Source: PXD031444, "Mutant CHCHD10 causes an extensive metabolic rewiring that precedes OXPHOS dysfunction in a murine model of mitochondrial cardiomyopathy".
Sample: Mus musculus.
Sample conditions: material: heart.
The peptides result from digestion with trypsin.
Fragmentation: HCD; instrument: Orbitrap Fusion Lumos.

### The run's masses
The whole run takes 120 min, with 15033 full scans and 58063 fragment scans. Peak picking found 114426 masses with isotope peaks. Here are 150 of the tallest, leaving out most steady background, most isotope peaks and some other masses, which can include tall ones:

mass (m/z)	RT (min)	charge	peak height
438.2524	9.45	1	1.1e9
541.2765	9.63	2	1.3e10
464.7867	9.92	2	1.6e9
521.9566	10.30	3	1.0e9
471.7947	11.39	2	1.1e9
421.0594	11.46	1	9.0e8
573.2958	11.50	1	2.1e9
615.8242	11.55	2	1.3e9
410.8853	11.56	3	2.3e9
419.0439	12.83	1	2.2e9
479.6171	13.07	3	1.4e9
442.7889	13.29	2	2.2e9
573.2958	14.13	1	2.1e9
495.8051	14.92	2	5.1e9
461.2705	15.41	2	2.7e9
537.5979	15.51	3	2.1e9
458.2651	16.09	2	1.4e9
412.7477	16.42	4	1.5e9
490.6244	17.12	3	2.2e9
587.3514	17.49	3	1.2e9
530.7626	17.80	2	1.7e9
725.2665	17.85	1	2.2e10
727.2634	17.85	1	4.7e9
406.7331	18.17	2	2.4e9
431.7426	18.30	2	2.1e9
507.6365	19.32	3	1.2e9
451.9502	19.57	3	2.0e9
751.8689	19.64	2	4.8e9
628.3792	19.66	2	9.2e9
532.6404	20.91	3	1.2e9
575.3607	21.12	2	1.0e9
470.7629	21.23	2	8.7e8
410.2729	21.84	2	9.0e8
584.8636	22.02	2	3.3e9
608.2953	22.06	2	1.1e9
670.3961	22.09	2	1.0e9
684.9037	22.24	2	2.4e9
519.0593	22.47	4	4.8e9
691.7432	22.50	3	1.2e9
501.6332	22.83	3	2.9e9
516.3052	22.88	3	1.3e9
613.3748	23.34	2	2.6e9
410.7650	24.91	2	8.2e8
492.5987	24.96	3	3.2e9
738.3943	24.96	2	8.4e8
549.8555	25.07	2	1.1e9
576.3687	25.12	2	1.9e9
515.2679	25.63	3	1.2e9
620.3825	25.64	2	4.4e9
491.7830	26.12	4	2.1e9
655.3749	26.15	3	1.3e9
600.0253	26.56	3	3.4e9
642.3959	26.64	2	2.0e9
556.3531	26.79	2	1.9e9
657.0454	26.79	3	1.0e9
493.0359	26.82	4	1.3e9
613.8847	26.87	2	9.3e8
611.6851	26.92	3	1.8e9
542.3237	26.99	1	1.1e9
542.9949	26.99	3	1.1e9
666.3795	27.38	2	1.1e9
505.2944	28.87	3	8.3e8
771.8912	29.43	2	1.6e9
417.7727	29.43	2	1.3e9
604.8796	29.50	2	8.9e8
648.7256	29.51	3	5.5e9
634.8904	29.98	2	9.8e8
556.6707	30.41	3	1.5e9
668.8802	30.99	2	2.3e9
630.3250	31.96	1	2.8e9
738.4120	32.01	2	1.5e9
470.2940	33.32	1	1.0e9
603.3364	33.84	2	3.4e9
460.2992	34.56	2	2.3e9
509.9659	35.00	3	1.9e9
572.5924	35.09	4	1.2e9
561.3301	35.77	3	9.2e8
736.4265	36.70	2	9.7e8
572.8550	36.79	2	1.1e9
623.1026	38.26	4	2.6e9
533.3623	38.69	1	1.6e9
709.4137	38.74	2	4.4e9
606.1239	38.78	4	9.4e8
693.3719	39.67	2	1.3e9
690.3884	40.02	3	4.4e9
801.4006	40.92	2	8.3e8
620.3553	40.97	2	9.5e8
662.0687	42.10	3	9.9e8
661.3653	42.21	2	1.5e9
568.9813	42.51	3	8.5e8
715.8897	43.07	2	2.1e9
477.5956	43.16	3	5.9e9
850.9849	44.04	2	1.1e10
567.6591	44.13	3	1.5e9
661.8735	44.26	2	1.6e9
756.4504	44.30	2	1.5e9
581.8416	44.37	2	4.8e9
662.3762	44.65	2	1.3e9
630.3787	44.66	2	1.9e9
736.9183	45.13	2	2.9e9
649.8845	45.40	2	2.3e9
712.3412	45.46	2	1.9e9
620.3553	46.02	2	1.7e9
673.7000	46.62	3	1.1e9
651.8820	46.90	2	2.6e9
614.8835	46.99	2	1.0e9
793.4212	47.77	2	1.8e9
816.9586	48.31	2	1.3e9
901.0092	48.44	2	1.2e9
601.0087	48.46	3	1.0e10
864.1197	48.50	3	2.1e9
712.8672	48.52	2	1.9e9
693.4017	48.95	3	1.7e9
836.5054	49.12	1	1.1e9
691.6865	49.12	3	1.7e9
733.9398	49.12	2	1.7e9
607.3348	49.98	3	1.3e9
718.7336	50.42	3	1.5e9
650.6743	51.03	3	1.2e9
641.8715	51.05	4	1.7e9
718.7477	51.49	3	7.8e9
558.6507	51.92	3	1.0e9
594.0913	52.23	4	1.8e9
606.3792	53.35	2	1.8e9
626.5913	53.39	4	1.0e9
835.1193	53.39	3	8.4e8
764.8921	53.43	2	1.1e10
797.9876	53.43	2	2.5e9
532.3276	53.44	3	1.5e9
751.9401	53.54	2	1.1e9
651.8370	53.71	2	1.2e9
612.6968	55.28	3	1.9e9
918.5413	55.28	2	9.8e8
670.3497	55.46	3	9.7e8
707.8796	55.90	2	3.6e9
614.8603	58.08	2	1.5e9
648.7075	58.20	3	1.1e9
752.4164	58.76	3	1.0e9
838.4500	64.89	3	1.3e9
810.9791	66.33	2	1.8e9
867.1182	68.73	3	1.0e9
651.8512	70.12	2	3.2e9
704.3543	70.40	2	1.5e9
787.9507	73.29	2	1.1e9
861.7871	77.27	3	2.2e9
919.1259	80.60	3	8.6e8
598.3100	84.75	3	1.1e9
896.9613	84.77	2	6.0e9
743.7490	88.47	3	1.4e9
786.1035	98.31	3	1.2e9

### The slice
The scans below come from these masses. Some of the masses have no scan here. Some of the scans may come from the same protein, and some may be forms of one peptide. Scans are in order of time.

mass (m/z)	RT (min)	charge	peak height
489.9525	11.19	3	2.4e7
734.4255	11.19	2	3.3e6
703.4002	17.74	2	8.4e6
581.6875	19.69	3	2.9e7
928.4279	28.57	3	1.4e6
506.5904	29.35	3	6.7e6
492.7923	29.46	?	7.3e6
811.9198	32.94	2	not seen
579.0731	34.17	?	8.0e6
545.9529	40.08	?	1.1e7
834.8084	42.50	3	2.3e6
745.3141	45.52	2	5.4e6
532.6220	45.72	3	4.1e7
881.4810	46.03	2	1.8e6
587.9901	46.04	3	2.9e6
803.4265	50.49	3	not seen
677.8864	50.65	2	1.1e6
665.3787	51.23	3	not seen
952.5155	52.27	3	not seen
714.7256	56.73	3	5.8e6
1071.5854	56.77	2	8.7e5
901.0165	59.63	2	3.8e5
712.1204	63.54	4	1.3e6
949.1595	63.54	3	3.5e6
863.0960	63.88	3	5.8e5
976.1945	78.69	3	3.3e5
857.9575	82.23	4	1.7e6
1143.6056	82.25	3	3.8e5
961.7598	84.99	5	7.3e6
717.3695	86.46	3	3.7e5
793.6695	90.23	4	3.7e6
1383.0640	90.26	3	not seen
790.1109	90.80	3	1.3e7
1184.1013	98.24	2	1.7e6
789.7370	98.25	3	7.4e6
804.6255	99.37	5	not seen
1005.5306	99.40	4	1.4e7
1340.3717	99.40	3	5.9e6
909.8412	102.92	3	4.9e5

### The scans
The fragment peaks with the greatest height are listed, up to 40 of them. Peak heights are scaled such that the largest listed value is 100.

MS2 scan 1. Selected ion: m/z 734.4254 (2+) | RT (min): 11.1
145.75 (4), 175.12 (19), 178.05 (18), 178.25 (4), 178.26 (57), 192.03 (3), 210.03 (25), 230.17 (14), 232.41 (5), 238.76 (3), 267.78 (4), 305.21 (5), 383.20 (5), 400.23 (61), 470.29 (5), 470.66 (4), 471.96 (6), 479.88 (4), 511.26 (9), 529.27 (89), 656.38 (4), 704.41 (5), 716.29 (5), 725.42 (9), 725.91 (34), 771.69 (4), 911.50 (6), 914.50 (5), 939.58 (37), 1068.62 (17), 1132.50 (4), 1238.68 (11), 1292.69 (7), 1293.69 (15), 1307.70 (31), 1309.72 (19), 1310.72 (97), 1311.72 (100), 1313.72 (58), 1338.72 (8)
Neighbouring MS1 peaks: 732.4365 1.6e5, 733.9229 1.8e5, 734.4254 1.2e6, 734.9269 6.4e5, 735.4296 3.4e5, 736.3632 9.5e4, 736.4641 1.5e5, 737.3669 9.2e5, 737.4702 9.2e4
Peptide matches:
#1 [+304.2071]-SK[+304.2071]DEPQR [0.65]
Protein: CD9 antigen (Cd9, P40240), if the peptide is right
Annotated peaks:
529.27 y4
400.23 y3
939.58 b3
725.91 prec-NH3++
175.12 y1
1068.62 b4
725.42 prec-H2O++
511.26 y4-H2O
305.21 intact tag
383.20 y3-NH3

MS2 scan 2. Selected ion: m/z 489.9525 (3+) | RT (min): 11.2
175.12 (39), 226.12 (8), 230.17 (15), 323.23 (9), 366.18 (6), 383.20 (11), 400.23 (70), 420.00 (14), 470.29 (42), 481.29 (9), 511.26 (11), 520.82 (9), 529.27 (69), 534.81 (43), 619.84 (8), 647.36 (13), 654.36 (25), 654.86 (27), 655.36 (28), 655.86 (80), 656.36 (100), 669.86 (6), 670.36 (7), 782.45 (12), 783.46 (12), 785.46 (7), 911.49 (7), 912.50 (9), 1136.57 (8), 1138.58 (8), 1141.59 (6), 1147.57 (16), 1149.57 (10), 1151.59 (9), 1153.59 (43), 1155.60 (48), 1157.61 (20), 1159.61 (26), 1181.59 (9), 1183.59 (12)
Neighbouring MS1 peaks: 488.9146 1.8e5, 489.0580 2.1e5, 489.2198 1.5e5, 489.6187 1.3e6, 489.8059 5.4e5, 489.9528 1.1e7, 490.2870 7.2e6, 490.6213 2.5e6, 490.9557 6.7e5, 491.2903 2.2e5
Peptide matches:
#1 [+304.2071]-SK[+304.2071]DEPQR [0.95]
Protein: CD9 antigen (Cd9, P40240)
Annotated peaks:
400.23 y3
529.27 y4
534.81 b4++
470.29 b3++
175.12 y1
383.20 y3-NH3
511.26 y4-H2O

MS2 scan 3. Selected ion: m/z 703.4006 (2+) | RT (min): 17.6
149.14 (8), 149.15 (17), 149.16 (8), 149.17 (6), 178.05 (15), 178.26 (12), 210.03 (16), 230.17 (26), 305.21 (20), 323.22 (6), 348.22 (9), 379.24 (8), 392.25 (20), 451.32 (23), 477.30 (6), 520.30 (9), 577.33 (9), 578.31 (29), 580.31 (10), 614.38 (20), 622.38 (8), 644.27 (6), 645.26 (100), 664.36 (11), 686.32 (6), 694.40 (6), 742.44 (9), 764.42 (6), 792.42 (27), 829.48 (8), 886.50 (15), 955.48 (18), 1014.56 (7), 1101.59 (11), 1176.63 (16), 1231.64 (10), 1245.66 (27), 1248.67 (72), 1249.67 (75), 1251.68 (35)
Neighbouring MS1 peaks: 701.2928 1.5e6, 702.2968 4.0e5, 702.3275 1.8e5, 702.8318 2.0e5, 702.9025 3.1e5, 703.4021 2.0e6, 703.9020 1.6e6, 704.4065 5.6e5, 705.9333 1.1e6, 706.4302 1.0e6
Peptide matches:
#1 [+304.2071]-SQGSYQK[+304.2071] [0.75]
#2 [+304.2071]-SQGSQYK[+304.2071] [0.25]
These differ by one swap of neighbours.
Protein: SH3 domain-binding protein 1 (Sh3bp1, A2A5V2), if the peptide is right
Annotated peaks (first sequence):
451.32 y1
305.21 intact tag
392.25 b1
955.48 b6
886.50 y5
664.36 b4
520.30 b2
577.33 b3
742.44 y3
829.48 y4
1014.56 y6
694.40 prec-H2O++

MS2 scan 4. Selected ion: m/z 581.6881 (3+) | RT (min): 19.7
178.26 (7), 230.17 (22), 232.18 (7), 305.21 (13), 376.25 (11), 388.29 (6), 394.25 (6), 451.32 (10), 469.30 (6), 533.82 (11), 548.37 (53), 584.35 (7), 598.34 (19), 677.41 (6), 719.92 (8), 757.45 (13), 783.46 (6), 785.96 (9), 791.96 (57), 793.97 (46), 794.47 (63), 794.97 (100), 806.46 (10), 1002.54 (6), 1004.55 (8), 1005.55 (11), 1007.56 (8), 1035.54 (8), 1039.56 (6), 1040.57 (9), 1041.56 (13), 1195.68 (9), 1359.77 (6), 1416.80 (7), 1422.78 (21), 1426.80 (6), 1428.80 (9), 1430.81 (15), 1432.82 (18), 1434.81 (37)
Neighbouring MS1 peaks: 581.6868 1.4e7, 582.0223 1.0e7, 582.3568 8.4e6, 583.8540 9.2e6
Peptide matches:
#1 [+304.2071]-AK[+304.2071]EEEPK[+304.2071] [0.98]
Protein: MICOS complex subunit Mic27 (Apool, Q78IK4)
Annotated peaks:
548.37 y2
598.34 b5++
305.21 intact tag
533.82 b4++
376.25 b1
806.46 y4
451.32 y1
1195.68 b5
677.41 y3
469.30 b3++

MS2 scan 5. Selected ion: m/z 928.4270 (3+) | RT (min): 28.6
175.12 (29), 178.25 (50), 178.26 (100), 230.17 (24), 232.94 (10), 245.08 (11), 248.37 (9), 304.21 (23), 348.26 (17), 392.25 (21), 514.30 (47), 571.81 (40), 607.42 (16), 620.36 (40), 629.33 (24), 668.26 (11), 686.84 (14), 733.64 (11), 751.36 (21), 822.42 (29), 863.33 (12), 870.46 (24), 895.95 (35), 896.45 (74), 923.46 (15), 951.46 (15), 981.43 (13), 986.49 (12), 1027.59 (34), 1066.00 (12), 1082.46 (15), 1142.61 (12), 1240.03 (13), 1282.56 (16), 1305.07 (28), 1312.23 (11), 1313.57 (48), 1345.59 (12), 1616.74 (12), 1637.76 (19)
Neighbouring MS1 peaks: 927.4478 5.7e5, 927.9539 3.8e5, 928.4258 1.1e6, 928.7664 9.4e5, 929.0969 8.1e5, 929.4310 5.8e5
Peptide matches:
#1 [+304.2071]-SLDSDESEDEDDDYQQ[+0.9840]K[+304.2071]R [0.65]
#2 [+304.2071]-SLDSDESEDEDDDYQ[+0.9840]QK[+304.2071]R [0.35]
The peaks do not settle the modification site.
Protein: 28 kDa heat- and acid-stable phosphoprotein (Pdap1, Q3UHX2)
Annotated peaks (first sequence):
514.30 y5++
571.81 y6++
620.36 b3
1027.59 y5
175.12 y1
822.42 b5
629.33 y7++
304.21 y2++
751.36 y9++
392.25 b1
1282.56 b9
607.42 y2
923.46 a6
951.46 b6
1082.46 y15++
686.84 y8++
981.43 y13++
1142.61 y6
1616.74 y10
245.08 internal-DE

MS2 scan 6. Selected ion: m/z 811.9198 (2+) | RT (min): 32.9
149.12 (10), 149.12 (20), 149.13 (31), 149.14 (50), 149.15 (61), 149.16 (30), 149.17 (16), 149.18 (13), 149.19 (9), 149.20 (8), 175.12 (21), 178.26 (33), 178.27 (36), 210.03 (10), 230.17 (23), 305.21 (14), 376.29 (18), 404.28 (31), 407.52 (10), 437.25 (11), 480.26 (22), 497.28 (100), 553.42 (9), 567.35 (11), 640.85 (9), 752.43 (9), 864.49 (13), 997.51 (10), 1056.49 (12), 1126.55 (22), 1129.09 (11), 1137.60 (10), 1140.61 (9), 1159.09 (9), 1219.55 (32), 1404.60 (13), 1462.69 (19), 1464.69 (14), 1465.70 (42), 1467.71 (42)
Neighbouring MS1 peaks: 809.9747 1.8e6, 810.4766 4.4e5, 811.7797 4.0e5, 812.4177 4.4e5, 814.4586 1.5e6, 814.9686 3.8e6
Peptide matches:
#1 [+304.2071]-VYGQMNEPPGAR [0.99]
Protein: ATP synthase F(1) complex catalytic subunit beta, mitochondrial (Atp5f1b, P56480)
Annotated peaks:
497.28 y5
1219.55 y11
404.28 b1
480.26 y5-NH3
1126.55 b7
175.12 y1
376.29 a1
305.21 intact tag
1056.49 y10
567.35 b2
997.51 b6
752.43 b4

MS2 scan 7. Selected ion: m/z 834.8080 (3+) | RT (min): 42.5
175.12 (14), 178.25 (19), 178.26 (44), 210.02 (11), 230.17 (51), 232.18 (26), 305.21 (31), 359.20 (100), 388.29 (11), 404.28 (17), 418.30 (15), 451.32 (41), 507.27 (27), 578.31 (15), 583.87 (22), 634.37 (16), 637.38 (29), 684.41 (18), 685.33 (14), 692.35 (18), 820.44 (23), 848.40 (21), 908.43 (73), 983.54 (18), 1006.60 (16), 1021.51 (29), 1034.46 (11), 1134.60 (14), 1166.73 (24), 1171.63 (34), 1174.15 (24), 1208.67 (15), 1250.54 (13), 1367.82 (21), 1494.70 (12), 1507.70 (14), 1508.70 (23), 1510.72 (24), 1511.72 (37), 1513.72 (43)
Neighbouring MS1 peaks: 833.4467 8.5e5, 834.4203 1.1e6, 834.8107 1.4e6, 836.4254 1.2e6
Peptide matches:
#1 [+304.2071]-SDANTDLIGGSPK[+304.2071]GEK[+304.2071] isolated at M+1 [0.99]
Protein: Monocarboxylate transporter 1 (Slc16a1, P53986)
Annotated peaks:
908.43 b6
451.32 y1
305.21 intact tag
1021.51 b7
637.38 y3
507.27 b2
1166.73 y5
583.87 y5++
1367.82 y8
684.41 y8++
692.35 b4
578.31 b3
1134.60 b8

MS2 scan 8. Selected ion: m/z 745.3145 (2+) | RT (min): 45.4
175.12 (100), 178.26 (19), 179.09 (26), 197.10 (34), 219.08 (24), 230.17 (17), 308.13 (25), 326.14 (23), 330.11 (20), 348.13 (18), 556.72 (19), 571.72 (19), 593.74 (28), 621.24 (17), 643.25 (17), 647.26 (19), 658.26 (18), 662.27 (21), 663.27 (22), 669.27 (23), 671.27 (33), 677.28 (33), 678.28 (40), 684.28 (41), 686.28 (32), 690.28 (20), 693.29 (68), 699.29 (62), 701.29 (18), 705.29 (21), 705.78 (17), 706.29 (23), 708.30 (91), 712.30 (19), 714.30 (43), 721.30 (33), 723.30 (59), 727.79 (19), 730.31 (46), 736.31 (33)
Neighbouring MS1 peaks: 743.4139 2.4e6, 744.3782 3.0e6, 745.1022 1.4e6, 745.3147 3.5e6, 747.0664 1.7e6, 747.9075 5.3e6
Peptide matches: not identified

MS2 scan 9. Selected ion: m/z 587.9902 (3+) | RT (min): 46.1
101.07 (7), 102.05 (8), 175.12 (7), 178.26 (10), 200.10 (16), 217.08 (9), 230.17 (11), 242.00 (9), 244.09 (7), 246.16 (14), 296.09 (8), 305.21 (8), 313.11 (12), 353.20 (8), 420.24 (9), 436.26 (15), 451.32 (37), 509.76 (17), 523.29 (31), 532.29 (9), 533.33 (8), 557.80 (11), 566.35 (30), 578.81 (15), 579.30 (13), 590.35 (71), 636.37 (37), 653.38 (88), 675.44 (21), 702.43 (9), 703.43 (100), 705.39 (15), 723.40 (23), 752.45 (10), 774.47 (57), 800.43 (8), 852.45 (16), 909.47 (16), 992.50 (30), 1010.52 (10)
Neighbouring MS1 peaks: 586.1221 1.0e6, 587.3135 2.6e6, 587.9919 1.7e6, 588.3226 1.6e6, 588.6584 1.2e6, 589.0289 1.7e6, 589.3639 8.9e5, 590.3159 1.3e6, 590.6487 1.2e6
Peptide matches:
#1 [+304.2071]-MSISEGTVSDK[+304.2071] [0.99]
Protein: Microtubule-associated protein 1B (Map1b, P14873)
Annotated peaks:
653.38 y3
451.32 y1
636.37 b3
523.29 b2
992.50 b7-H2O
566.35 y2
723.40 b4
909.47 b6
852.45 b5
705.39 b4-H2O
436.26 b1
1010.52 b7
752.45 y4
217.08 internal-SE
102.05 Imm-E
305.21 intact tag

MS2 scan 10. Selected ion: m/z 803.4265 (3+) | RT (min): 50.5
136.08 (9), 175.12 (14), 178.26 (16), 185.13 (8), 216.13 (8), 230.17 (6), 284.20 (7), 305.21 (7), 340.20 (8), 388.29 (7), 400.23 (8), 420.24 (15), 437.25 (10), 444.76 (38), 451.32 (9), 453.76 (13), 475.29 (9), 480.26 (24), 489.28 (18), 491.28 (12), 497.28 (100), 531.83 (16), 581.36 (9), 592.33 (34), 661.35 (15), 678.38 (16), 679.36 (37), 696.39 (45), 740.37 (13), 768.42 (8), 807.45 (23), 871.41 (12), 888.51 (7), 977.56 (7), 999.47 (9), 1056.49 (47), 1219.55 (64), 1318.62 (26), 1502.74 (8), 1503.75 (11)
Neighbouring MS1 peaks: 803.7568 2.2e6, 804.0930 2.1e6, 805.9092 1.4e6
Compared with scan 6, the neutral mass is about 785.43 Da heavier. Recurring here: that scan's y1, y5, y10 and y11.
Peptide matches:
#1 DATSK[+304.2071]VALVYGQMNEPPGAR [0.99]
Protein: ATP synthase F(1) complex catalytic subunit beta, mitochondrial (Atp5f1b, P56480)
Annotated peaks:
497.28 y5
1219.55 y11
1056.49 y10
444.76 b6-H2O++
1318.62 y12
480.26 y5-NH3
807.45 b5
489.28 b7++
175.12 y1
453.76 b6++
740.37 y7
871.41 y8
1503.75 y14 isotope
136.08 Imm-Y
999.47 y9
185.13 internal-AL
400.23 y4
1502.74 y14
284.20 internal-VAL
888.51 b6-H2O
977.56 b7
305.21 intact tag

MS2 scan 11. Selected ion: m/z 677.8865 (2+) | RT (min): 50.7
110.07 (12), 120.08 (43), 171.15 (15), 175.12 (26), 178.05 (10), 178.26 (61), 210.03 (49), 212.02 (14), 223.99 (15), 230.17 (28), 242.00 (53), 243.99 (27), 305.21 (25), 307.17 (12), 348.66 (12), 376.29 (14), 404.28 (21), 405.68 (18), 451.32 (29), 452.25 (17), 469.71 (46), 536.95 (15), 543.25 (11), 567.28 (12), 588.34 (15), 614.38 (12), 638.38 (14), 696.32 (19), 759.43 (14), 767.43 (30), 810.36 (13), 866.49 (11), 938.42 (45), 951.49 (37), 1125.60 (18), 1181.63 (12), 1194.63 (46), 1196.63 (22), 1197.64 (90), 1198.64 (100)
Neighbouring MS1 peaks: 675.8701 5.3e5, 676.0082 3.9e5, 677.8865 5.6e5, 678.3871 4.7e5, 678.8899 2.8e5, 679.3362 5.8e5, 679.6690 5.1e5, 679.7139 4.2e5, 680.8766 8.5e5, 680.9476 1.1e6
Peptide matches:
#1 [+304.2071]-VYAEVNSLR [0.99]
Protein: Casein kinase II subunit alpha' (Csnk2a2, O54833)
Annotated peaks:
951.49 y8
767.43 b4
175.12 y1
305.21 intact tag
404.28 b1
588.34 y5
376.29 a1
638.38 b3
866.49 b5

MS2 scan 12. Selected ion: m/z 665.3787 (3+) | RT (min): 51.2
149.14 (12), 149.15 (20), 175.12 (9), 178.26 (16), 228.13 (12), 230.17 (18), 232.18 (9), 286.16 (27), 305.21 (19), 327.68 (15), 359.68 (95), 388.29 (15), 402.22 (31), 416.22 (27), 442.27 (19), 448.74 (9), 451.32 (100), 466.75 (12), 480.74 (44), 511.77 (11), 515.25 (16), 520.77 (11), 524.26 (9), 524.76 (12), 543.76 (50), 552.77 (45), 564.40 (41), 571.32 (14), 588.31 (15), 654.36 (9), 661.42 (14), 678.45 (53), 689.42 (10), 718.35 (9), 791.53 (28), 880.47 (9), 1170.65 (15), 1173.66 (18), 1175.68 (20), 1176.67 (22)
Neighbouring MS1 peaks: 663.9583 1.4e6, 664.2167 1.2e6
Peptide matches:
#1 [+304.2071]-HEM[+15.9949]IESGVINLK[+304.2071] [0.99]
Protein: ATP synthase F(1) complex catalytic subunit beta, mitochondrial (Atp5f1b, P56480)
Annotated peaks:
451.32 y1
359.68 b3++
678.45 y3
543.76 b7-H2O++
552.77 b7++
480.74 b5++
564.40 y2
791.53 y4
286.16 b2++
416.22 b4++
305.21 intact tag
442.27 b1
515.25 b6-H2O++
661.42 y3-NH3
571.32 b2
228.13 internal-IN
718.35 b3
524.26 b6++
654.36 b3-CH4SO

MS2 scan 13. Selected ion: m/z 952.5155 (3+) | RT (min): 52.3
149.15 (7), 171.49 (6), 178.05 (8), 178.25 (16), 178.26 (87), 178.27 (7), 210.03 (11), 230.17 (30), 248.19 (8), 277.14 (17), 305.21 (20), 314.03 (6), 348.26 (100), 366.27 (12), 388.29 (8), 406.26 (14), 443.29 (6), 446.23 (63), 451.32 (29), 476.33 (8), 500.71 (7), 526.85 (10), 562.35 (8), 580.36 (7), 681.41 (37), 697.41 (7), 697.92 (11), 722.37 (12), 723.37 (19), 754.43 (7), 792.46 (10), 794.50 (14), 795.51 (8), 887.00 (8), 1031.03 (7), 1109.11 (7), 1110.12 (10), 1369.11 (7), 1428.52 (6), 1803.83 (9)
Peptide matches:
#1 [+304.2071]-TIK[+304.2071]TPEDGGYTC[+57.0215]EITEK[+304.2071] isolated at M+1 [0.99]
Protein: Microtubule-associated protein 1B (Map1b, P14873)
Annotated peaks:
681.41 y3
451.32 y1
305.21 intact tag
406.26 b1
794.50 y4
697.92 b7++ isotope
526.85 b4++
562.35 y2-H2O
476.33 b3++
697.41 b7++
580.36 y2
1031.03 b13++
754.43 b9++

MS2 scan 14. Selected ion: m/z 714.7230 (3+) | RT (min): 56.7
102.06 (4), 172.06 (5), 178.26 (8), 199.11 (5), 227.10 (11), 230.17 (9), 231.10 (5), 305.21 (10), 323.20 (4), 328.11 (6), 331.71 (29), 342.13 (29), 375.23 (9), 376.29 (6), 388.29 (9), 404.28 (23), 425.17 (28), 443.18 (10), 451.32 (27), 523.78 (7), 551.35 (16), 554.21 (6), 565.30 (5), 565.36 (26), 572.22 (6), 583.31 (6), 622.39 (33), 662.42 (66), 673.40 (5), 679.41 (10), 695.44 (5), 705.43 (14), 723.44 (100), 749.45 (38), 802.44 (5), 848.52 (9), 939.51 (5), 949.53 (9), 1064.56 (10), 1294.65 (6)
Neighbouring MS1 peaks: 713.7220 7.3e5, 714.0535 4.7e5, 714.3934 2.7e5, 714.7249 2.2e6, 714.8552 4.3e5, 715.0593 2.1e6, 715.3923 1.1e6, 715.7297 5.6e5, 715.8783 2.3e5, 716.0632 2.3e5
Peptide matches:
#1 [+304.2071]-VFATPEDTEVSPNK[+304.2071] [0.99]
Protein: Basal cell adhesion molecule (Bcam, Q9R069)
Annotated peaks:
723.44 b4
662.42 y3
749.45 y4
622.39 b3
342.13 internal-PED
331.71 y3++
451.32 y1
565.36 y2
404.28 b1
551.35 b2
705.43 b4-H2O
227.10 internal-PE
305.21 intact tag
443.18 internal-TPED
1064.56 b7
949.53 b6
848.52 y5
375.23 y4++
572.22 internal-PEDTE
1294.65 b9
376.29 a1
695.44 a4
231.10 internal-TE
199.11 internal-TP
323.20 y3-NH3++
102.06 Imm-E

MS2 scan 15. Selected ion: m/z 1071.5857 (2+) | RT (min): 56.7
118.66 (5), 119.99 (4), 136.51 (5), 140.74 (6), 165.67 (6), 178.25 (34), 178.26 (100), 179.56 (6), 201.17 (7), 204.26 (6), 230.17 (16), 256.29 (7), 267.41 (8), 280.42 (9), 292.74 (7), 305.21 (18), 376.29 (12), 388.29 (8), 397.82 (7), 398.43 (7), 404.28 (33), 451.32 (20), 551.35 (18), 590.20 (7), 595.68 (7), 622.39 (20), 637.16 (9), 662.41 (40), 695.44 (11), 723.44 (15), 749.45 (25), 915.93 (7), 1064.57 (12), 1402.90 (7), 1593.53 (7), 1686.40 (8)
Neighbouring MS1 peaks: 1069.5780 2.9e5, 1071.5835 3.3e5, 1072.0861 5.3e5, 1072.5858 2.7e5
Same neutral mass as scan 14, at another charge and at about the same time. The peaks in common include that scan's b1, b2, b3, b4, b7, y1, y3 and y4.
Peptide matches:
#1 [+304.2071]-VFATPEDTEVSPNK[+304.2071] [0.99]
Protein: Basal cell adhesion molecule (Bcam, Q9R069)
Annotated peaks:
662.41 y3
404.28 b1
749.45 y4
622.39 b3
451.32 y1
305.21 intact tag
551.35 b2
723.44 b4
1064.57 b7
376.29 a1
695.44 a4

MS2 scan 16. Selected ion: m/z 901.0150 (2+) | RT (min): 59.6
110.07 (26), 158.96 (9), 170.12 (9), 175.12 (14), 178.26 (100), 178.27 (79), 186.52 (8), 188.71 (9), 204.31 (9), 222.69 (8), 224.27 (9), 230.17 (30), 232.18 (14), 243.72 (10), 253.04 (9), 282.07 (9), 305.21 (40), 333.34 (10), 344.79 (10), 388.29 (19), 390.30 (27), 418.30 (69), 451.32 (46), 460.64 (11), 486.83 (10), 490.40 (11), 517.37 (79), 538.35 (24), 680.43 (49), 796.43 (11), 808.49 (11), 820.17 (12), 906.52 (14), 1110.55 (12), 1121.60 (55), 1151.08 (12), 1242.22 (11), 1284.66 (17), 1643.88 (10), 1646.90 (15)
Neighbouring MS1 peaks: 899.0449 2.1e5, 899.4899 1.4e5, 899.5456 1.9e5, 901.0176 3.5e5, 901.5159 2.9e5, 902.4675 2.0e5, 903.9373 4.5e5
Peptide matches:
#1 [+304.2071]-LVYPEVEESK[+304.2071] [0.99]
Protein: Sodium/nucleoside cotransporter 1 (Slc28a1, E9PXX9) (or a close relative)
Annotated peaks:
517.37 b2
418.30 b1
1121.60 y7
680.43 b3
451.32 y1
305.21 intact tag
390.30 a1
538.35 y2
1284.66 y8
906.52 b5
796.43 y4

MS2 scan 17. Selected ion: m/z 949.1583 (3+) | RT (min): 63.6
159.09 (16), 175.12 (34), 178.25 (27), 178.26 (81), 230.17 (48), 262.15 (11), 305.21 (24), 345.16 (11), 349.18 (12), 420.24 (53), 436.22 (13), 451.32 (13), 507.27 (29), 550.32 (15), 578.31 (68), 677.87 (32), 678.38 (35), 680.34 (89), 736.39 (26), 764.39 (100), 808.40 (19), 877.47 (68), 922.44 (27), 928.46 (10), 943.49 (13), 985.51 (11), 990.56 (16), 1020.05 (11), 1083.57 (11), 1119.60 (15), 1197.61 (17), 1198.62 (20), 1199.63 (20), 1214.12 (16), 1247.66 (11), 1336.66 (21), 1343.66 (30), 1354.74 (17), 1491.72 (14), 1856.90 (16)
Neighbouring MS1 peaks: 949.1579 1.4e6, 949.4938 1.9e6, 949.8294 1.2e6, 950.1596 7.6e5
Peptide matches:
#1 [+304.2071]-DSAWILEQEDK[+304.2071]NQPFSSSR [0.99]
Protein: Poly(A) RNA polymerase, mitochondrial (Mtpap, Q9D0D3)
Annotated peaks:
764.39 b4
680.34 y6
877.47 b5
578.31 b3
420.24 b1
678.38 y9++ isotope
175.12 y1
677.87 y9++
507.27 b2
922.44 y8
736.39 a4
305.21 intact tag
808.40 y7
1354.74 y9
159.09 Imm-W
990.56 b6
1119.60 b7
550.32 a3
1491.72 b10
436.22 y4
943.49 prec-NH3+++
349.18 y3
345.16 internal-SAW
262.15 y2
1083.57 b13++
1247.66 b8
928.46 y13++

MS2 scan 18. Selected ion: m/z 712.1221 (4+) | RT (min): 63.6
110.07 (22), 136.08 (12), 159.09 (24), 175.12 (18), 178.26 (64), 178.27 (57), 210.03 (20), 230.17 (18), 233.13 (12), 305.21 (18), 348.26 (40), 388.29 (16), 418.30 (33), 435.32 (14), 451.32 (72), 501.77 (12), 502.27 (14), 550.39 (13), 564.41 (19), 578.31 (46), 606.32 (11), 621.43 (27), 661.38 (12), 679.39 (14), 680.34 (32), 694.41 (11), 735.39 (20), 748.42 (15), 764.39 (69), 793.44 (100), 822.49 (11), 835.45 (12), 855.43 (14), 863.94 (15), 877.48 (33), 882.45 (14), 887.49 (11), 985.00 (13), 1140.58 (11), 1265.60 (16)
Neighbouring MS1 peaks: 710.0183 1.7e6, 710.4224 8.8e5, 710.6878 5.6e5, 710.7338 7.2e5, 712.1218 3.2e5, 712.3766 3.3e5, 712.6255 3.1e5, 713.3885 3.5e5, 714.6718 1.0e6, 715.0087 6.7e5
Same neutral mass as scan 17, at another charge and at about the same time. The peaks in common include that scan's b3, b4, b5, y1 and y6.
Peptide matches:
#1 [+304.2071]-DSAWILEQEDK[+304.2071]NQPFSSSR [0.90]
Protein: Poly(A) RNA polymerase, mitochondrial (Mtpap, Q9D0D3)
Annotated peaks:
764.39 b4
578.31 b3
877.48 b5
680.34 y6
159.09 Imm-W
735.39 y10++
175.12 y1
305.21 intact tag
863.94 y12++
855.43 y12-NH3++
985.00 y14++

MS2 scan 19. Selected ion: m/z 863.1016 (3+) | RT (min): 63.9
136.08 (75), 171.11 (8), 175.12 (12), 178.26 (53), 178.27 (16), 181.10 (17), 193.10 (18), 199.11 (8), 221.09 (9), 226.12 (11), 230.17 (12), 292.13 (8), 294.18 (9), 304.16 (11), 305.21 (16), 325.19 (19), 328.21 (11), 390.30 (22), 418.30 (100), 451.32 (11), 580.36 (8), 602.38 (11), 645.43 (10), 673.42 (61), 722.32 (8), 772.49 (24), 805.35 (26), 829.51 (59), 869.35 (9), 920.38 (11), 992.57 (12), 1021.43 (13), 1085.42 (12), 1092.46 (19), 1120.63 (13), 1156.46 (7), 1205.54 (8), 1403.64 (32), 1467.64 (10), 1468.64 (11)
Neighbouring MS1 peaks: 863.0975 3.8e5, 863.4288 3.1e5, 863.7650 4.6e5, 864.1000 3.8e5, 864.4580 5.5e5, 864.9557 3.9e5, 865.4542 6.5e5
Peptide matches:
#1 [+304.2071]-IPSAVGYQPTLATDM[+15.9949]GTMQ[+0.9840]ER [0.85]
Protein: ATP synthase F(1) complex catalytic subunit beta, mitochondrial (Atp5f1b, P56480)
Annotated peaks:
418.30 b1
136.08 Imm-Y
673.42 b4
829.51 b6
1403.64 y13-CH4SO
805.35 y7-CH4SO
772.49 b5
390.30 a1
1092.46 y10-CH4SO
193.10 internal-GY-CO
181.10 internal-PT-H2O
305.21 intact tag
1120.63 b8
1021.43 y9-CH4SO
992.57 b7
1085.42 y9
175.12 y1
602.38 b3
1468.64 y13 isotope
304.16 y2
920.38 y8-CH4SO
226.12 internal-QP
1467.64 y13
645.43 a4
221.09 internal-GY
869.35 y7
722.32 y6
171.11 internal-AV
1205.54 y11-CH4SO
292.13 internal-YQ
199.11 internal-PT
1156.46 y10

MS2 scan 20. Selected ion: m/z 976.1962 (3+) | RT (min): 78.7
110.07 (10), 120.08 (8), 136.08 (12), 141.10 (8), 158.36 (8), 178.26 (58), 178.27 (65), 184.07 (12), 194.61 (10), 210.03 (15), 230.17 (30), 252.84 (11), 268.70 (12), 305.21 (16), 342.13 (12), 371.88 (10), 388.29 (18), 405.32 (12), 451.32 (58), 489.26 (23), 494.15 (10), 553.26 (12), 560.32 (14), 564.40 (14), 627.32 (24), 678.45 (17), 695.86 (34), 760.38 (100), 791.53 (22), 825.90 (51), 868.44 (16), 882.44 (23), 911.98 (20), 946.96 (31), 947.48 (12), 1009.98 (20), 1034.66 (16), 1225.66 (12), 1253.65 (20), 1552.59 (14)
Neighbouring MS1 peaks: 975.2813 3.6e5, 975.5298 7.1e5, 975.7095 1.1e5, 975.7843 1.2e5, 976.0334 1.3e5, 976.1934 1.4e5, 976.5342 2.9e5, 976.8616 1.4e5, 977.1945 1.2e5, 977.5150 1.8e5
Compared with scan 12, the neutral mass is about 932.45 Da heavier. Shared peaks include scan 12's y1, y2, y3 and y4. Shifted by that mass, divided by the ion's charge: scan 12's b3++ to 825.90 (b11++ here), b4++ to 882.44 (b12++ here), b5++ to 946.96 (b13++ here).
Peptide matches:
#1 [+304.2071]-TREGNDLYHEMIESGVINLK[+304.2071] [0.99]
Protein: ATP synthase F(1) complex catalytic subunit beta, mitochondrial (Atp5f1b, P56480)
Annotated peaks:
760.38 b10++
451.32 y1
825.90 b11++
695.86 b9++
946.96 b13++
627.32 b8++
489.26 b6++
882.44 b12++
791.53 y4
1253.65 b8
1009.98 b15-H2O++
678.45 y3
1034.66 y7
305.21 intact tag
564.40 y2
136.08 Imm-Y
110.07 Imm-H

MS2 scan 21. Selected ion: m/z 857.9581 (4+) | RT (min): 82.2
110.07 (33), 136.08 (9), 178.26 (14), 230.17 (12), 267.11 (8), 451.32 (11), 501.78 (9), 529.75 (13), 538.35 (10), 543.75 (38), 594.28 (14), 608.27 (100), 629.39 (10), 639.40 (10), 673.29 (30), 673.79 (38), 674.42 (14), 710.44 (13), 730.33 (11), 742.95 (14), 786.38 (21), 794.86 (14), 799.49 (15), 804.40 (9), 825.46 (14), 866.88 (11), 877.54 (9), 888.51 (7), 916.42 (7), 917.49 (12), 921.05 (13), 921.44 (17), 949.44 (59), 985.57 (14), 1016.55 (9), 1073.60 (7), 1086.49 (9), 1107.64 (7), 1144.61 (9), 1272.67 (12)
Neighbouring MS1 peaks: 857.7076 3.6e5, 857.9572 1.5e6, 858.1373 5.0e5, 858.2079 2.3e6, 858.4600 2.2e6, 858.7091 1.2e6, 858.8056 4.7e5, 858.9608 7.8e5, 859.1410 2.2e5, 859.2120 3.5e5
Peptide matches:
#1 TREGNDLYHEMIESGVINLK[+304.2071]DATSK[+304.2071] [0.99]
Protein: ATP synthase F(1) complex catalytic subunit beta, mitochondrial (Atp5f1b, P56480)
Annotated peaks:
608.27 b10++
949.44 b8
673.79 b11++
543.75 b9++
110.07 Imm-H
673.29 b6
786.38 b7
921.44 a8
799.49 y9++
825.46 y5
985.57 y13++
794.86 b13++
742.95 y8++
921.05 y12++
710.44 y4
730.33 b12++
866.88 b15++
451.32 y1
538.35 y2
629.39 y6++
639.40 y3
136.08 Imm-Y
877.54 y11++
1086.49 b9
267.11 internal-HE
1107.64 y15++
916.42 b16++

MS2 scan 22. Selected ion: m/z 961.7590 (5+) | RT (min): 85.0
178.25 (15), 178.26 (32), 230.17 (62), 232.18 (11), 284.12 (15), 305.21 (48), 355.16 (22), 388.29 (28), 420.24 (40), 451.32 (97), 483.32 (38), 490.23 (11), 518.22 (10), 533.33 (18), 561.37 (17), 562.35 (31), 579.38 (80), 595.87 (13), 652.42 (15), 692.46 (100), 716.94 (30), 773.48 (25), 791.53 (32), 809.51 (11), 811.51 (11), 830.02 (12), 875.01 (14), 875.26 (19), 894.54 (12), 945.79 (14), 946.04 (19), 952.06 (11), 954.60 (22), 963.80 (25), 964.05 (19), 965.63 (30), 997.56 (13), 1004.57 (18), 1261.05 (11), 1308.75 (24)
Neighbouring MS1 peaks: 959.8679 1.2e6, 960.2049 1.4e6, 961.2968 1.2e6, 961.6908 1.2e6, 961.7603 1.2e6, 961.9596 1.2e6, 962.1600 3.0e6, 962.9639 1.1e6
Peptide matches:
#1 [+304.2071]-DIK[+304.2071]PQLELIEDEEK[+304.2071]LK[+304.2071]ETQPGEAYVIQK[+304.2071] [0.99]
Protein: Microtubule-associated protein 1B (Map1b, P14873)
Annotated peaks:
692.46 y3
451.32 y1
579.38 y2
305.21 intact tag
420.24 b1
483.32 b3++
791.53 y4
562.35 y2-NH3
716.94 b7++
965.63 b3
773.48 b8++
1308.75 y9
954.60 y5
355.16 internal-PGEA
533.33 b2
561.37 y2-H2O
652.42 b6++
284.12 internal-PGE
595.87 b5++
830.02 b9++
894.54 b10++
952.06 b11++
518.22 internal-PGEAY

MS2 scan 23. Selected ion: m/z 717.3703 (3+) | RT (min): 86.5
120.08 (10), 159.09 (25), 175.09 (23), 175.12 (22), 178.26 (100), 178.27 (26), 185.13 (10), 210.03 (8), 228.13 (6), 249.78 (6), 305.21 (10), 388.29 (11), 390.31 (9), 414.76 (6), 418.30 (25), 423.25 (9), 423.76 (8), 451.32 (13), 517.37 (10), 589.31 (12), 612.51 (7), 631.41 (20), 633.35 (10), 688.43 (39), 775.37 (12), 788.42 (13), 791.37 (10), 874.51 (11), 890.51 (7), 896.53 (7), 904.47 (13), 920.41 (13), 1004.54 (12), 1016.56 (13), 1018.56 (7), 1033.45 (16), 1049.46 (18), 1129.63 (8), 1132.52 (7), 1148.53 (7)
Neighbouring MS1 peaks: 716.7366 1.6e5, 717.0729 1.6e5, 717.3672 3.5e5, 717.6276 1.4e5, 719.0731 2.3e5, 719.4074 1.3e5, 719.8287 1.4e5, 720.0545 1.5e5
Peptide matches: no peptide assigned

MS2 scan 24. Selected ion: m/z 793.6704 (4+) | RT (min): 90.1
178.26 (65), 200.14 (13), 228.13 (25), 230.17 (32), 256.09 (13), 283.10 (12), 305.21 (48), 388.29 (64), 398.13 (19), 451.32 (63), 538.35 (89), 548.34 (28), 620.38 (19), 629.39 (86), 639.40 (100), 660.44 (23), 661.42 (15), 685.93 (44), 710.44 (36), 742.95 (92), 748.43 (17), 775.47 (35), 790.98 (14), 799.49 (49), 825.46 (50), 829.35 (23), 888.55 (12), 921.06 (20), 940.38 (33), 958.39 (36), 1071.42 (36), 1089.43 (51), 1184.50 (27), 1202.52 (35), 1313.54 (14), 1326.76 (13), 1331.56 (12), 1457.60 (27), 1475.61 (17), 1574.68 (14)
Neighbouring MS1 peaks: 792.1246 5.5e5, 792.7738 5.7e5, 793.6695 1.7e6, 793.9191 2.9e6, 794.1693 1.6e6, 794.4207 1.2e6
Relative to scan 21, this peptide measures about 257.15 Da lighter. The peaks in common include scan 21's y2, y3, y4, y5, y6++, y8++, y9++ and y12++. Moved by the same mass: scan 21's b9 to 829.35 (b7 here).
Peptide matches:
#1 EGNDLYHEMIESGVINLK[+304.2071]DATSK[+304.2071] [0.99]
Protein: ATP synthase F(1) complex catalytic subunit beta, mitochondrial (Atp5f1b, P56480)
Annotated peaks:
639.40 y3
742.95 y8++
538.35 y2
629.39 y6++
451.32 y1
1089.43 b9
825.46 y5
799.49 y9++
305.21 intact tag
685.93 y7++
1071.42 b9-H2O
958.39 b8
710.44 y4
1202.52 b10
775.47 internal-NLK[+304.2071]D
940.38 b8-H2O
548.34 internal-K[+304.2071]D
1457.60 b13-H2O
1184.50 b10-H2O
228.13 internal-IN
660.44 internal-NLK[+304.2071]
829.35 b7
921.06 y12++
398.13 b4-H2O
620.38 y6-H2O++
1475.61 b13
661.42 internal-LK[+304.2071]D
1574.68 b14
1313.54 b11-H2O
790.98 y9-NH3++
200.14 internal-IN-CO
1331.56 b11
283.10 b3-H2O

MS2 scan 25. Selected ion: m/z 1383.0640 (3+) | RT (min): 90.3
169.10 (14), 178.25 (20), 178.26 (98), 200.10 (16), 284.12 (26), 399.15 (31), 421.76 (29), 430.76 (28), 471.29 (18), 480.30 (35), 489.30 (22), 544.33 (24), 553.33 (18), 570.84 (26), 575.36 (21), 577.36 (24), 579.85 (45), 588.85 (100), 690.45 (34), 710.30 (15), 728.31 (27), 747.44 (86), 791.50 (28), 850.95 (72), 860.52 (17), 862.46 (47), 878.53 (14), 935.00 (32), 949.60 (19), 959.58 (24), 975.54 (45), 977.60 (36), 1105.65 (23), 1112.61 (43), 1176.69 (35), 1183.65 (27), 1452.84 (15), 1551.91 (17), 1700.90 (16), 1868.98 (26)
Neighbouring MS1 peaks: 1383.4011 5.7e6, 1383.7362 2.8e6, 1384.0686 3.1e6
Peptide matches:
#1 K[+304.2071]GSITSVQAIYVPADDLTDPAPATTFAHLDATTVLSR [0.99]
Protein: ATP synthase F(1) complex catalytic subunit beta, mitochondrial (Atp5f1b, P56480)
Annotated peaks:
588.85 b9++
747.44 y7
850.95 y16++
862.46 y8
975.54 y9
579.85 b9-H2O++
1112.61 y10
977.60 b7
1176.69 b9
480.30 b7-H2O++
690.45 b4
935.00 y18++
399.15 internal-PADD
791.50 b5
430.76 b6-H2O++
1183.65 y11
284.12 internal-PAD
1868.98 y18
544.33 b8-H2O++
577.36 b3
959.58 b7-H2O
1105.65 b8
489.30 b7++
575.36 y5
949.60 a7
553.33 b8++
1551.91 b12
1700.90 y16
200.10 internal-QA
1452.84 b11
878.53 b6
169.10 internal-PA

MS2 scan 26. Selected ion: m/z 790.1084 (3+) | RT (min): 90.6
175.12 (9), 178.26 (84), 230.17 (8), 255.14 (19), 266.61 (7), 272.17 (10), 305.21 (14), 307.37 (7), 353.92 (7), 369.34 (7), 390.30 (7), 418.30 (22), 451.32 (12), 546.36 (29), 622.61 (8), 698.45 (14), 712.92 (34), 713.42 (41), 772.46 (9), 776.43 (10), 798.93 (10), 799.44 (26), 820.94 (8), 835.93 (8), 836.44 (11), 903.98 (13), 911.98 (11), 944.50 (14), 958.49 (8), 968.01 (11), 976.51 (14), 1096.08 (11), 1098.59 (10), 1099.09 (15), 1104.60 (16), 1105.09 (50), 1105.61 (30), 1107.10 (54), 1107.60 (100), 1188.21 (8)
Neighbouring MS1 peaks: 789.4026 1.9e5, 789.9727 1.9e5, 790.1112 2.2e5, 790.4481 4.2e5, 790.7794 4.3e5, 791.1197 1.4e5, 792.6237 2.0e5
Peptide matches:
#1 [+304.2071]-IQPEGDAQRIEELLSLPR [0.90]
Protein: Complex I assembly factor TIMMDC1, mitochondrial (Timmdc1, Q8BUY5)
Annotated peaks:
713.42 y12++ isotope
712.92 y12++
546.36 b2
418.30 b1
255.14 y2-NH3
944.50 b6
305.21 intact tag
698.45 y6
836.44 b12++ isotope
911.98 y16++
798.93 y14++
272.17 y2
772.46 b4
175.12 y1
835.93 b12++
390.30 a1

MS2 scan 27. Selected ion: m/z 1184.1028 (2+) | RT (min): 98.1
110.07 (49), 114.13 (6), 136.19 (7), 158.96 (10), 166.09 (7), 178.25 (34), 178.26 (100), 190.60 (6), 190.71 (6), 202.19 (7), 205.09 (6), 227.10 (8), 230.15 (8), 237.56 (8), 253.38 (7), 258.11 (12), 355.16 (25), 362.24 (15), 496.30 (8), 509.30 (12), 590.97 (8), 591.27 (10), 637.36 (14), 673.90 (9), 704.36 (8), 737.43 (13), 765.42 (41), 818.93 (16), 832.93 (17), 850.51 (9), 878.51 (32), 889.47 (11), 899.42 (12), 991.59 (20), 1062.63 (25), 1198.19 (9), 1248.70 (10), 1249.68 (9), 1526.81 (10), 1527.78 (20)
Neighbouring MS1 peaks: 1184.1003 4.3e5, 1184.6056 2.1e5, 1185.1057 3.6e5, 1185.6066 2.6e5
Peptide matches:
#1 [+304.2071]-GFQQILAGEYDHLPEQAF [0.99]
Protein: ATP synthase F(1) complex catalytic subunit beta, mitochondrial (Atp5f1b, P56480)
Annotated peaks:
110.07 Imm-H
765.42 b4
878.51 b5
355.16 internal-PEQ
1062.63 b7
991.59 b6
362.24 b1
637.36 b3
737.43 a4
509.30 b2
258.11 internal-AGE
1248.70 b9
591.27 y5
850.51 a5
704.36 y6
166.09 y1

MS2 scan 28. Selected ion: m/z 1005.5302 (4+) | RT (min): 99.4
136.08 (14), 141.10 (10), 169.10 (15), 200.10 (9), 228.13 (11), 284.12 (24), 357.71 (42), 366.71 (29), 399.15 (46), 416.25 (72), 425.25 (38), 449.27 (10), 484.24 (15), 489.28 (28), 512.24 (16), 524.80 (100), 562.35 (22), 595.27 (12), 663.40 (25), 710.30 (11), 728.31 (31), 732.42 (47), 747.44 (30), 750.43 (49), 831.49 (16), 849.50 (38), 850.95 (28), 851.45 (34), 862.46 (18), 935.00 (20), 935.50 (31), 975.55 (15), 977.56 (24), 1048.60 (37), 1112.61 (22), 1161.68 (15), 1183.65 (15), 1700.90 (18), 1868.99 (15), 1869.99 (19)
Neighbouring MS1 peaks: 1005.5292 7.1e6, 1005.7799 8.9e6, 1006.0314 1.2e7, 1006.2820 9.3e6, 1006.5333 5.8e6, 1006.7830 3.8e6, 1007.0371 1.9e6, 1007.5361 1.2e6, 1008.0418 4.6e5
Compared with scan 25, this peptide measures about 128.08 Da lighter. Recurring here: that scan's y8, y9, y10, y11, y16, y16++, y18 and y18++. Shifted by that mass: that scan's b5 to 663.40 (b4 here), b6 to 750.43 (b5 here), b7 to 849.50 (b6 here), b8 to 977.56 (b7 here), b9 to 1048.60 (b8 here).
Peptide matches:
#1 [+304.2071]-GSITSVQAIYVPADDLTDPAPATTFAHLDATTVLSR [0.90]
Protein: ATP synthase F(1) complex catalytic subunit beta, mitochondrial (Atp5f1b, P56480)
Annotated peaks:
750.43 b5
732.42 b5-H2O
399.15 internal-PADD
849.50 b6
1048.60 b8
851.45 y16++ isotope
935.50 y18++ isotope
747.44 y7
850.95 y16++
663.40 b4
977.56 b7
284.12 internal-PAD
1112.61 y10
562.35 b3
935.00 y18++
1869.99 y18 isotope
1700.90 y16
862.46 y8
831.49 b6-H2O
512.24 internal-PADDL
975.55 y9
1183.65 y11
1868.99 y18
169.10 internal-PA
1161.68 b9
136.08 Imm-Y
228.13 internal-VQ
141.10 internal-PA-CO
449.27 b2
200.10 internal-QA

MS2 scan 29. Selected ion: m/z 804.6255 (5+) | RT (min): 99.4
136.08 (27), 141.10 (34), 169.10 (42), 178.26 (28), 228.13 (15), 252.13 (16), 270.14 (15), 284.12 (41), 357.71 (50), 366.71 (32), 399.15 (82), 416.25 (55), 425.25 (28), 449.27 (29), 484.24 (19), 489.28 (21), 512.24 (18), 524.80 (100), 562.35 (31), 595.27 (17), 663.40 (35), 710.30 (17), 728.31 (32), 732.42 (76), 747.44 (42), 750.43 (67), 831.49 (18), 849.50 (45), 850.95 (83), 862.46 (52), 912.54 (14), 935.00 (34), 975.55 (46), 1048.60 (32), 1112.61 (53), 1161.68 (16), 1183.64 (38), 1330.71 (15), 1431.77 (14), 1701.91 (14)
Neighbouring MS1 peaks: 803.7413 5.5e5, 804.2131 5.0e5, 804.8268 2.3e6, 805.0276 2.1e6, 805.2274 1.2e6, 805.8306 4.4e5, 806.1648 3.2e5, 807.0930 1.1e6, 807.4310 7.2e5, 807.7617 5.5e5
The same neutral mass as scan 28, in a different charge state and at about the same time. Shared peaks include scan 28's b9, y7, y8, y9, y10, y11, y16++ and y18++.
Peptide matches:
#1 [+304.2071]-GSITSVQAIYVPADDLTDPAPATTFAHLDATTVLSR [0.90]
Protein: ATP synthase F(1) complex catalytic subunit beta, mitochondrial (Atp5f1b, P56480)
Annotated peaks:
850.95 y16++
399.15 internal-PADD
732.42 b5-H2O
750.43 b5
1112.61 y10
862.46 y8
975.55 y9
849.50 b6
169.10 internal-PA
747.44 y7
284.12 internal-PAD
1183.64 y11
663.40 b4
141.10 internal-PA-CO
935.00 y18++
1048.60 b8
562.35 b3
449.27 b2
136.08 Imm-Y
512.24 internal-PADDL
831.49 b6-H2O
1161.68 b9
252.13 internal-PAT-H2O
270.14 internal-PAT
1330.71 y12
228.13 internal-VQ
1431.77 y13

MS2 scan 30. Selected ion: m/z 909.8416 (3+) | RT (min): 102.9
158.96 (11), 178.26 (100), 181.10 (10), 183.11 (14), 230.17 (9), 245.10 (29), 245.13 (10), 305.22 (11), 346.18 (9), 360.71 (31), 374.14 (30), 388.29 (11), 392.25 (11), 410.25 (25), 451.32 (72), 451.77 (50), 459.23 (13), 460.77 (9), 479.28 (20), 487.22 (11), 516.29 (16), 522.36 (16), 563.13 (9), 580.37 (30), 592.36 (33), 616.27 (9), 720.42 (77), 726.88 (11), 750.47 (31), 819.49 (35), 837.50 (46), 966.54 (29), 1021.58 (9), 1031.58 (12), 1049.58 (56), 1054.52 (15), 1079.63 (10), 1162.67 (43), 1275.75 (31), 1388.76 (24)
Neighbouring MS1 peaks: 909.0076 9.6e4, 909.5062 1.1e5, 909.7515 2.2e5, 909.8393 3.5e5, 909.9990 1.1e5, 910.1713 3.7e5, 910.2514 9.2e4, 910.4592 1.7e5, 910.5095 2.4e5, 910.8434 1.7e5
Peptide matches:
#1 [+304.2071]-SSLQVTELLPM[+15.9949]EIESGLEK[+304.2071] [0.99]
Protein: Complex I assembly factor TIMMDC1, mitochondrial (Timmdc1, Q8BUY5)
Annotated peaks:
720.42 b4
451.32 y1
1049.58 b7
837.50 y5
1162.67 b8
819.49 b5
592.36 b3
750.47 y4
1275.75 b9
374.14 internal-PM[+15.9949]E
580.37 y2
245.10 internal-PM[+15.9949]
966.54 y6
410.25 y5-H2O++
1388.76 y10-CH4SO
479.28 b2
1031.58 b7-H2O
726.88 y10++
487.22 internal-LPM[+15.9949]E
392.25 b1
305.22 intact tag
1079.63 y7
1021.58 a7
616.27 internal-PM[+15.9949]EIE

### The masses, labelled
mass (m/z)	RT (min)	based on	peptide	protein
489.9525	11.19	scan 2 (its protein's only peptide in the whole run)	[+304.2071]-SK[+304.2071]DEPQR	Cd9 (rests on one peptide)
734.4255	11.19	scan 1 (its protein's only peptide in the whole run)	[+304.2071]-SK[+304.2071]DEPQR (uncertain)	Cd9, if the peptide is right (rests on one peptide)
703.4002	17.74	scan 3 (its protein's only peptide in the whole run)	[+304.2071]-SQGSYQK[+304.2071] (uncertain)	Sh3bp1, if the peptide is right (rests on one peptide)
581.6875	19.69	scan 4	[+304.2071]-AK[+304.2071]EEEPK[+304.2071]	Apool
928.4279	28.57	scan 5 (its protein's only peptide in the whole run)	[+304.2071]-SLDSDESEDEDDDYQQ[+0.9840]K[+304.2071]R (site uncertain)	Pdap1 (rests on one peptide)
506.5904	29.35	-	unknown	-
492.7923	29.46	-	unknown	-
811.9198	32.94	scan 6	[+304.2071]-VYGQMNEPPGAR	Atp5f1b
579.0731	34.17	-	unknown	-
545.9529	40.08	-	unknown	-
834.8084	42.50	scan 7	[+304.2071]-SDANTDLIGGSPK[+304.2071]GEK[+304.2071] isolated at M+1	Slc16a1
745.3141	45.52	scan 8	unknown	-
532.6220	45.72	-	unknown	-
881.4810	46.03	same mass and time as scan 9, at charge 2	[+304.2071]-MSISEGTVSDK[+304.2071]	Map1b
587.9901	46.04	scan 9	[+304.2071]-MSISEGTVSDK[+304.2071]	Map1b
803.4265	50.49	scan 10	DATSK[+304.2071]VALVYGQMNEPPGAR	Atp5f1b
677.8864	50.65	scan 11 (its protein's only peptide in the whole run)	[+304.2071]-VYAEVNSLR	Csnk2a2 (rests on one peptide)
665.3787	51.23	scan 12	[+304.2071]-HEM[+15.9949]IESGVINLK[+304.2071]	Atp5f1b
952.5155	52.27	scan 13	[+304.2071]-TIK[+304.2071]TPEDGGYTC[+57.0215]EITEK[+304.2071] isolated at M+1	Map1b
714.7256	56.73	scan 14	[+304.2071]-VFATPEDTEVSPNK[+304.2071]	Bcam
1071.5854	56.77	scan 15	[+304.2071]-VFATPEDTEVSPNK[+304.2071]	Bcam
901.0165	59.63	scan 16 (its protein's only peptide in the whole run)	[+304.2071]-LVYPEVEESK[+304.2071]	Slc28a1 (or a close relative) (rests on one peptide)
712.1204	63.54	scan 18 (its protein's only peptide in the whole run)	[+304.2071]-DSAWILEQEDK[+304.2071]NQPFSSSR	Mtpap (rests on one peptide)
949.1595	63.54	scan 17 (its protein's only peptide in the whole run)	[+304.2071]-DSAWILEQEDK[+304.2071]NQPFSSSR	Mtpap (rests on one peptide)
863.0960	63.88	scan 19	[+304.2071]-IPSAVGYQPTLATDM[+15.9949]GTMQ[+0.9840]ER	Atp5f1b
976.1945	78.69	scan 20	[+304.2071]-TREGNDLYHEMIESGVINLK[+304.2071]	Atp5f1b
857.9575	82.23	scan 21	TREGNDLYHEMIESGVINLK[+304.2071]DATSK[+304.2071]	Atp5f1b
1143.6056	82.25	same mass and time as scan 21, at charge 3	TREGNDLYHEMIESGVINLK[+304.2071]DATSK[+304.2071]	Atp5f1b
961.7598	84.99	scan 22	[+304.2071]-DIK[+304.2071]PQLELIEDEEK[+304.2071]LK[+304.2071]ETQPGEAYVIQK[+304.2071]	Map1b
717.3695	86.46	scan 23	unknown	-
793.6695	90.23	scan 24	EGNDLYHEMIESGVINLK[+304.2071]DATSK[+304.2071]	Atp5f1b
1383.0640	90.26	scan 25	K[+304.2071]GSITSVQAIYVPADDLTDPAPATTFAHLDATTVLSR	Atp5f1b
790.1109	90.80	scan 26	[+304.2071]-IQPEGDAQRIEELLSLPR	Timmdc1
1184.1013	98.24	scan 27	[+304.2071]-GFQQILAGEYDHLPEQAF	Atp5f1b
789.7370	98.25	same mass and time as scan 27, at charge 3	[+304.2071]-GFQQILAGEYDHLPEQAF	Atp5f1b
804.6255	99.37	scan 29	[+304.2071]-GSITSVQAIYVPADDLTDPAPATTFAHLDATTVLSR	Atp5f1b
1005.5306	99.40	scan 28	[+304.2071]-GSITSVQAIYVPADDLTDPAPATTFAHLDATTVLSR	Atp5f1b
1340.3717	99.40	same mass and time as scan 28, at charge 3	[+304.2071]-GSITSVQAIYVPADDLTDPAPATTFAHLDATTVLSR	Atp5f1b
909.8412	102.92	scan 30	[+304.2071]-SSLQVTELLPM[+15.9949]EIESGLEK[+304.2071]	Timmdc1

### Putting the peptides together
- Scans 6, 10, 12, 19, 20, 21, 24, 25, 27, 28 and 29: 10 peptides of ATP synthase F(1) complex catalytic subunit beta, mitochondrial (Atp5f1b, P56480). These scans cover residues 240-279, 325-345, 351-387 and 490-507 of its 529 residues.
- Scans 9, 13 and 22: 3 peptides of Microtubule-associated protein 1B (Map1b, P14873). These scans cover residues 850-877, 1515-1525 and 1925-1941 of its 2464 residues.
- Scans 26 and 30: 2 peptides of Complex I assembly factor TIMMDC1, mitochondrial (Timmdc1, Q8BUY5). These scans cover residues 238-274 of its 285 residues.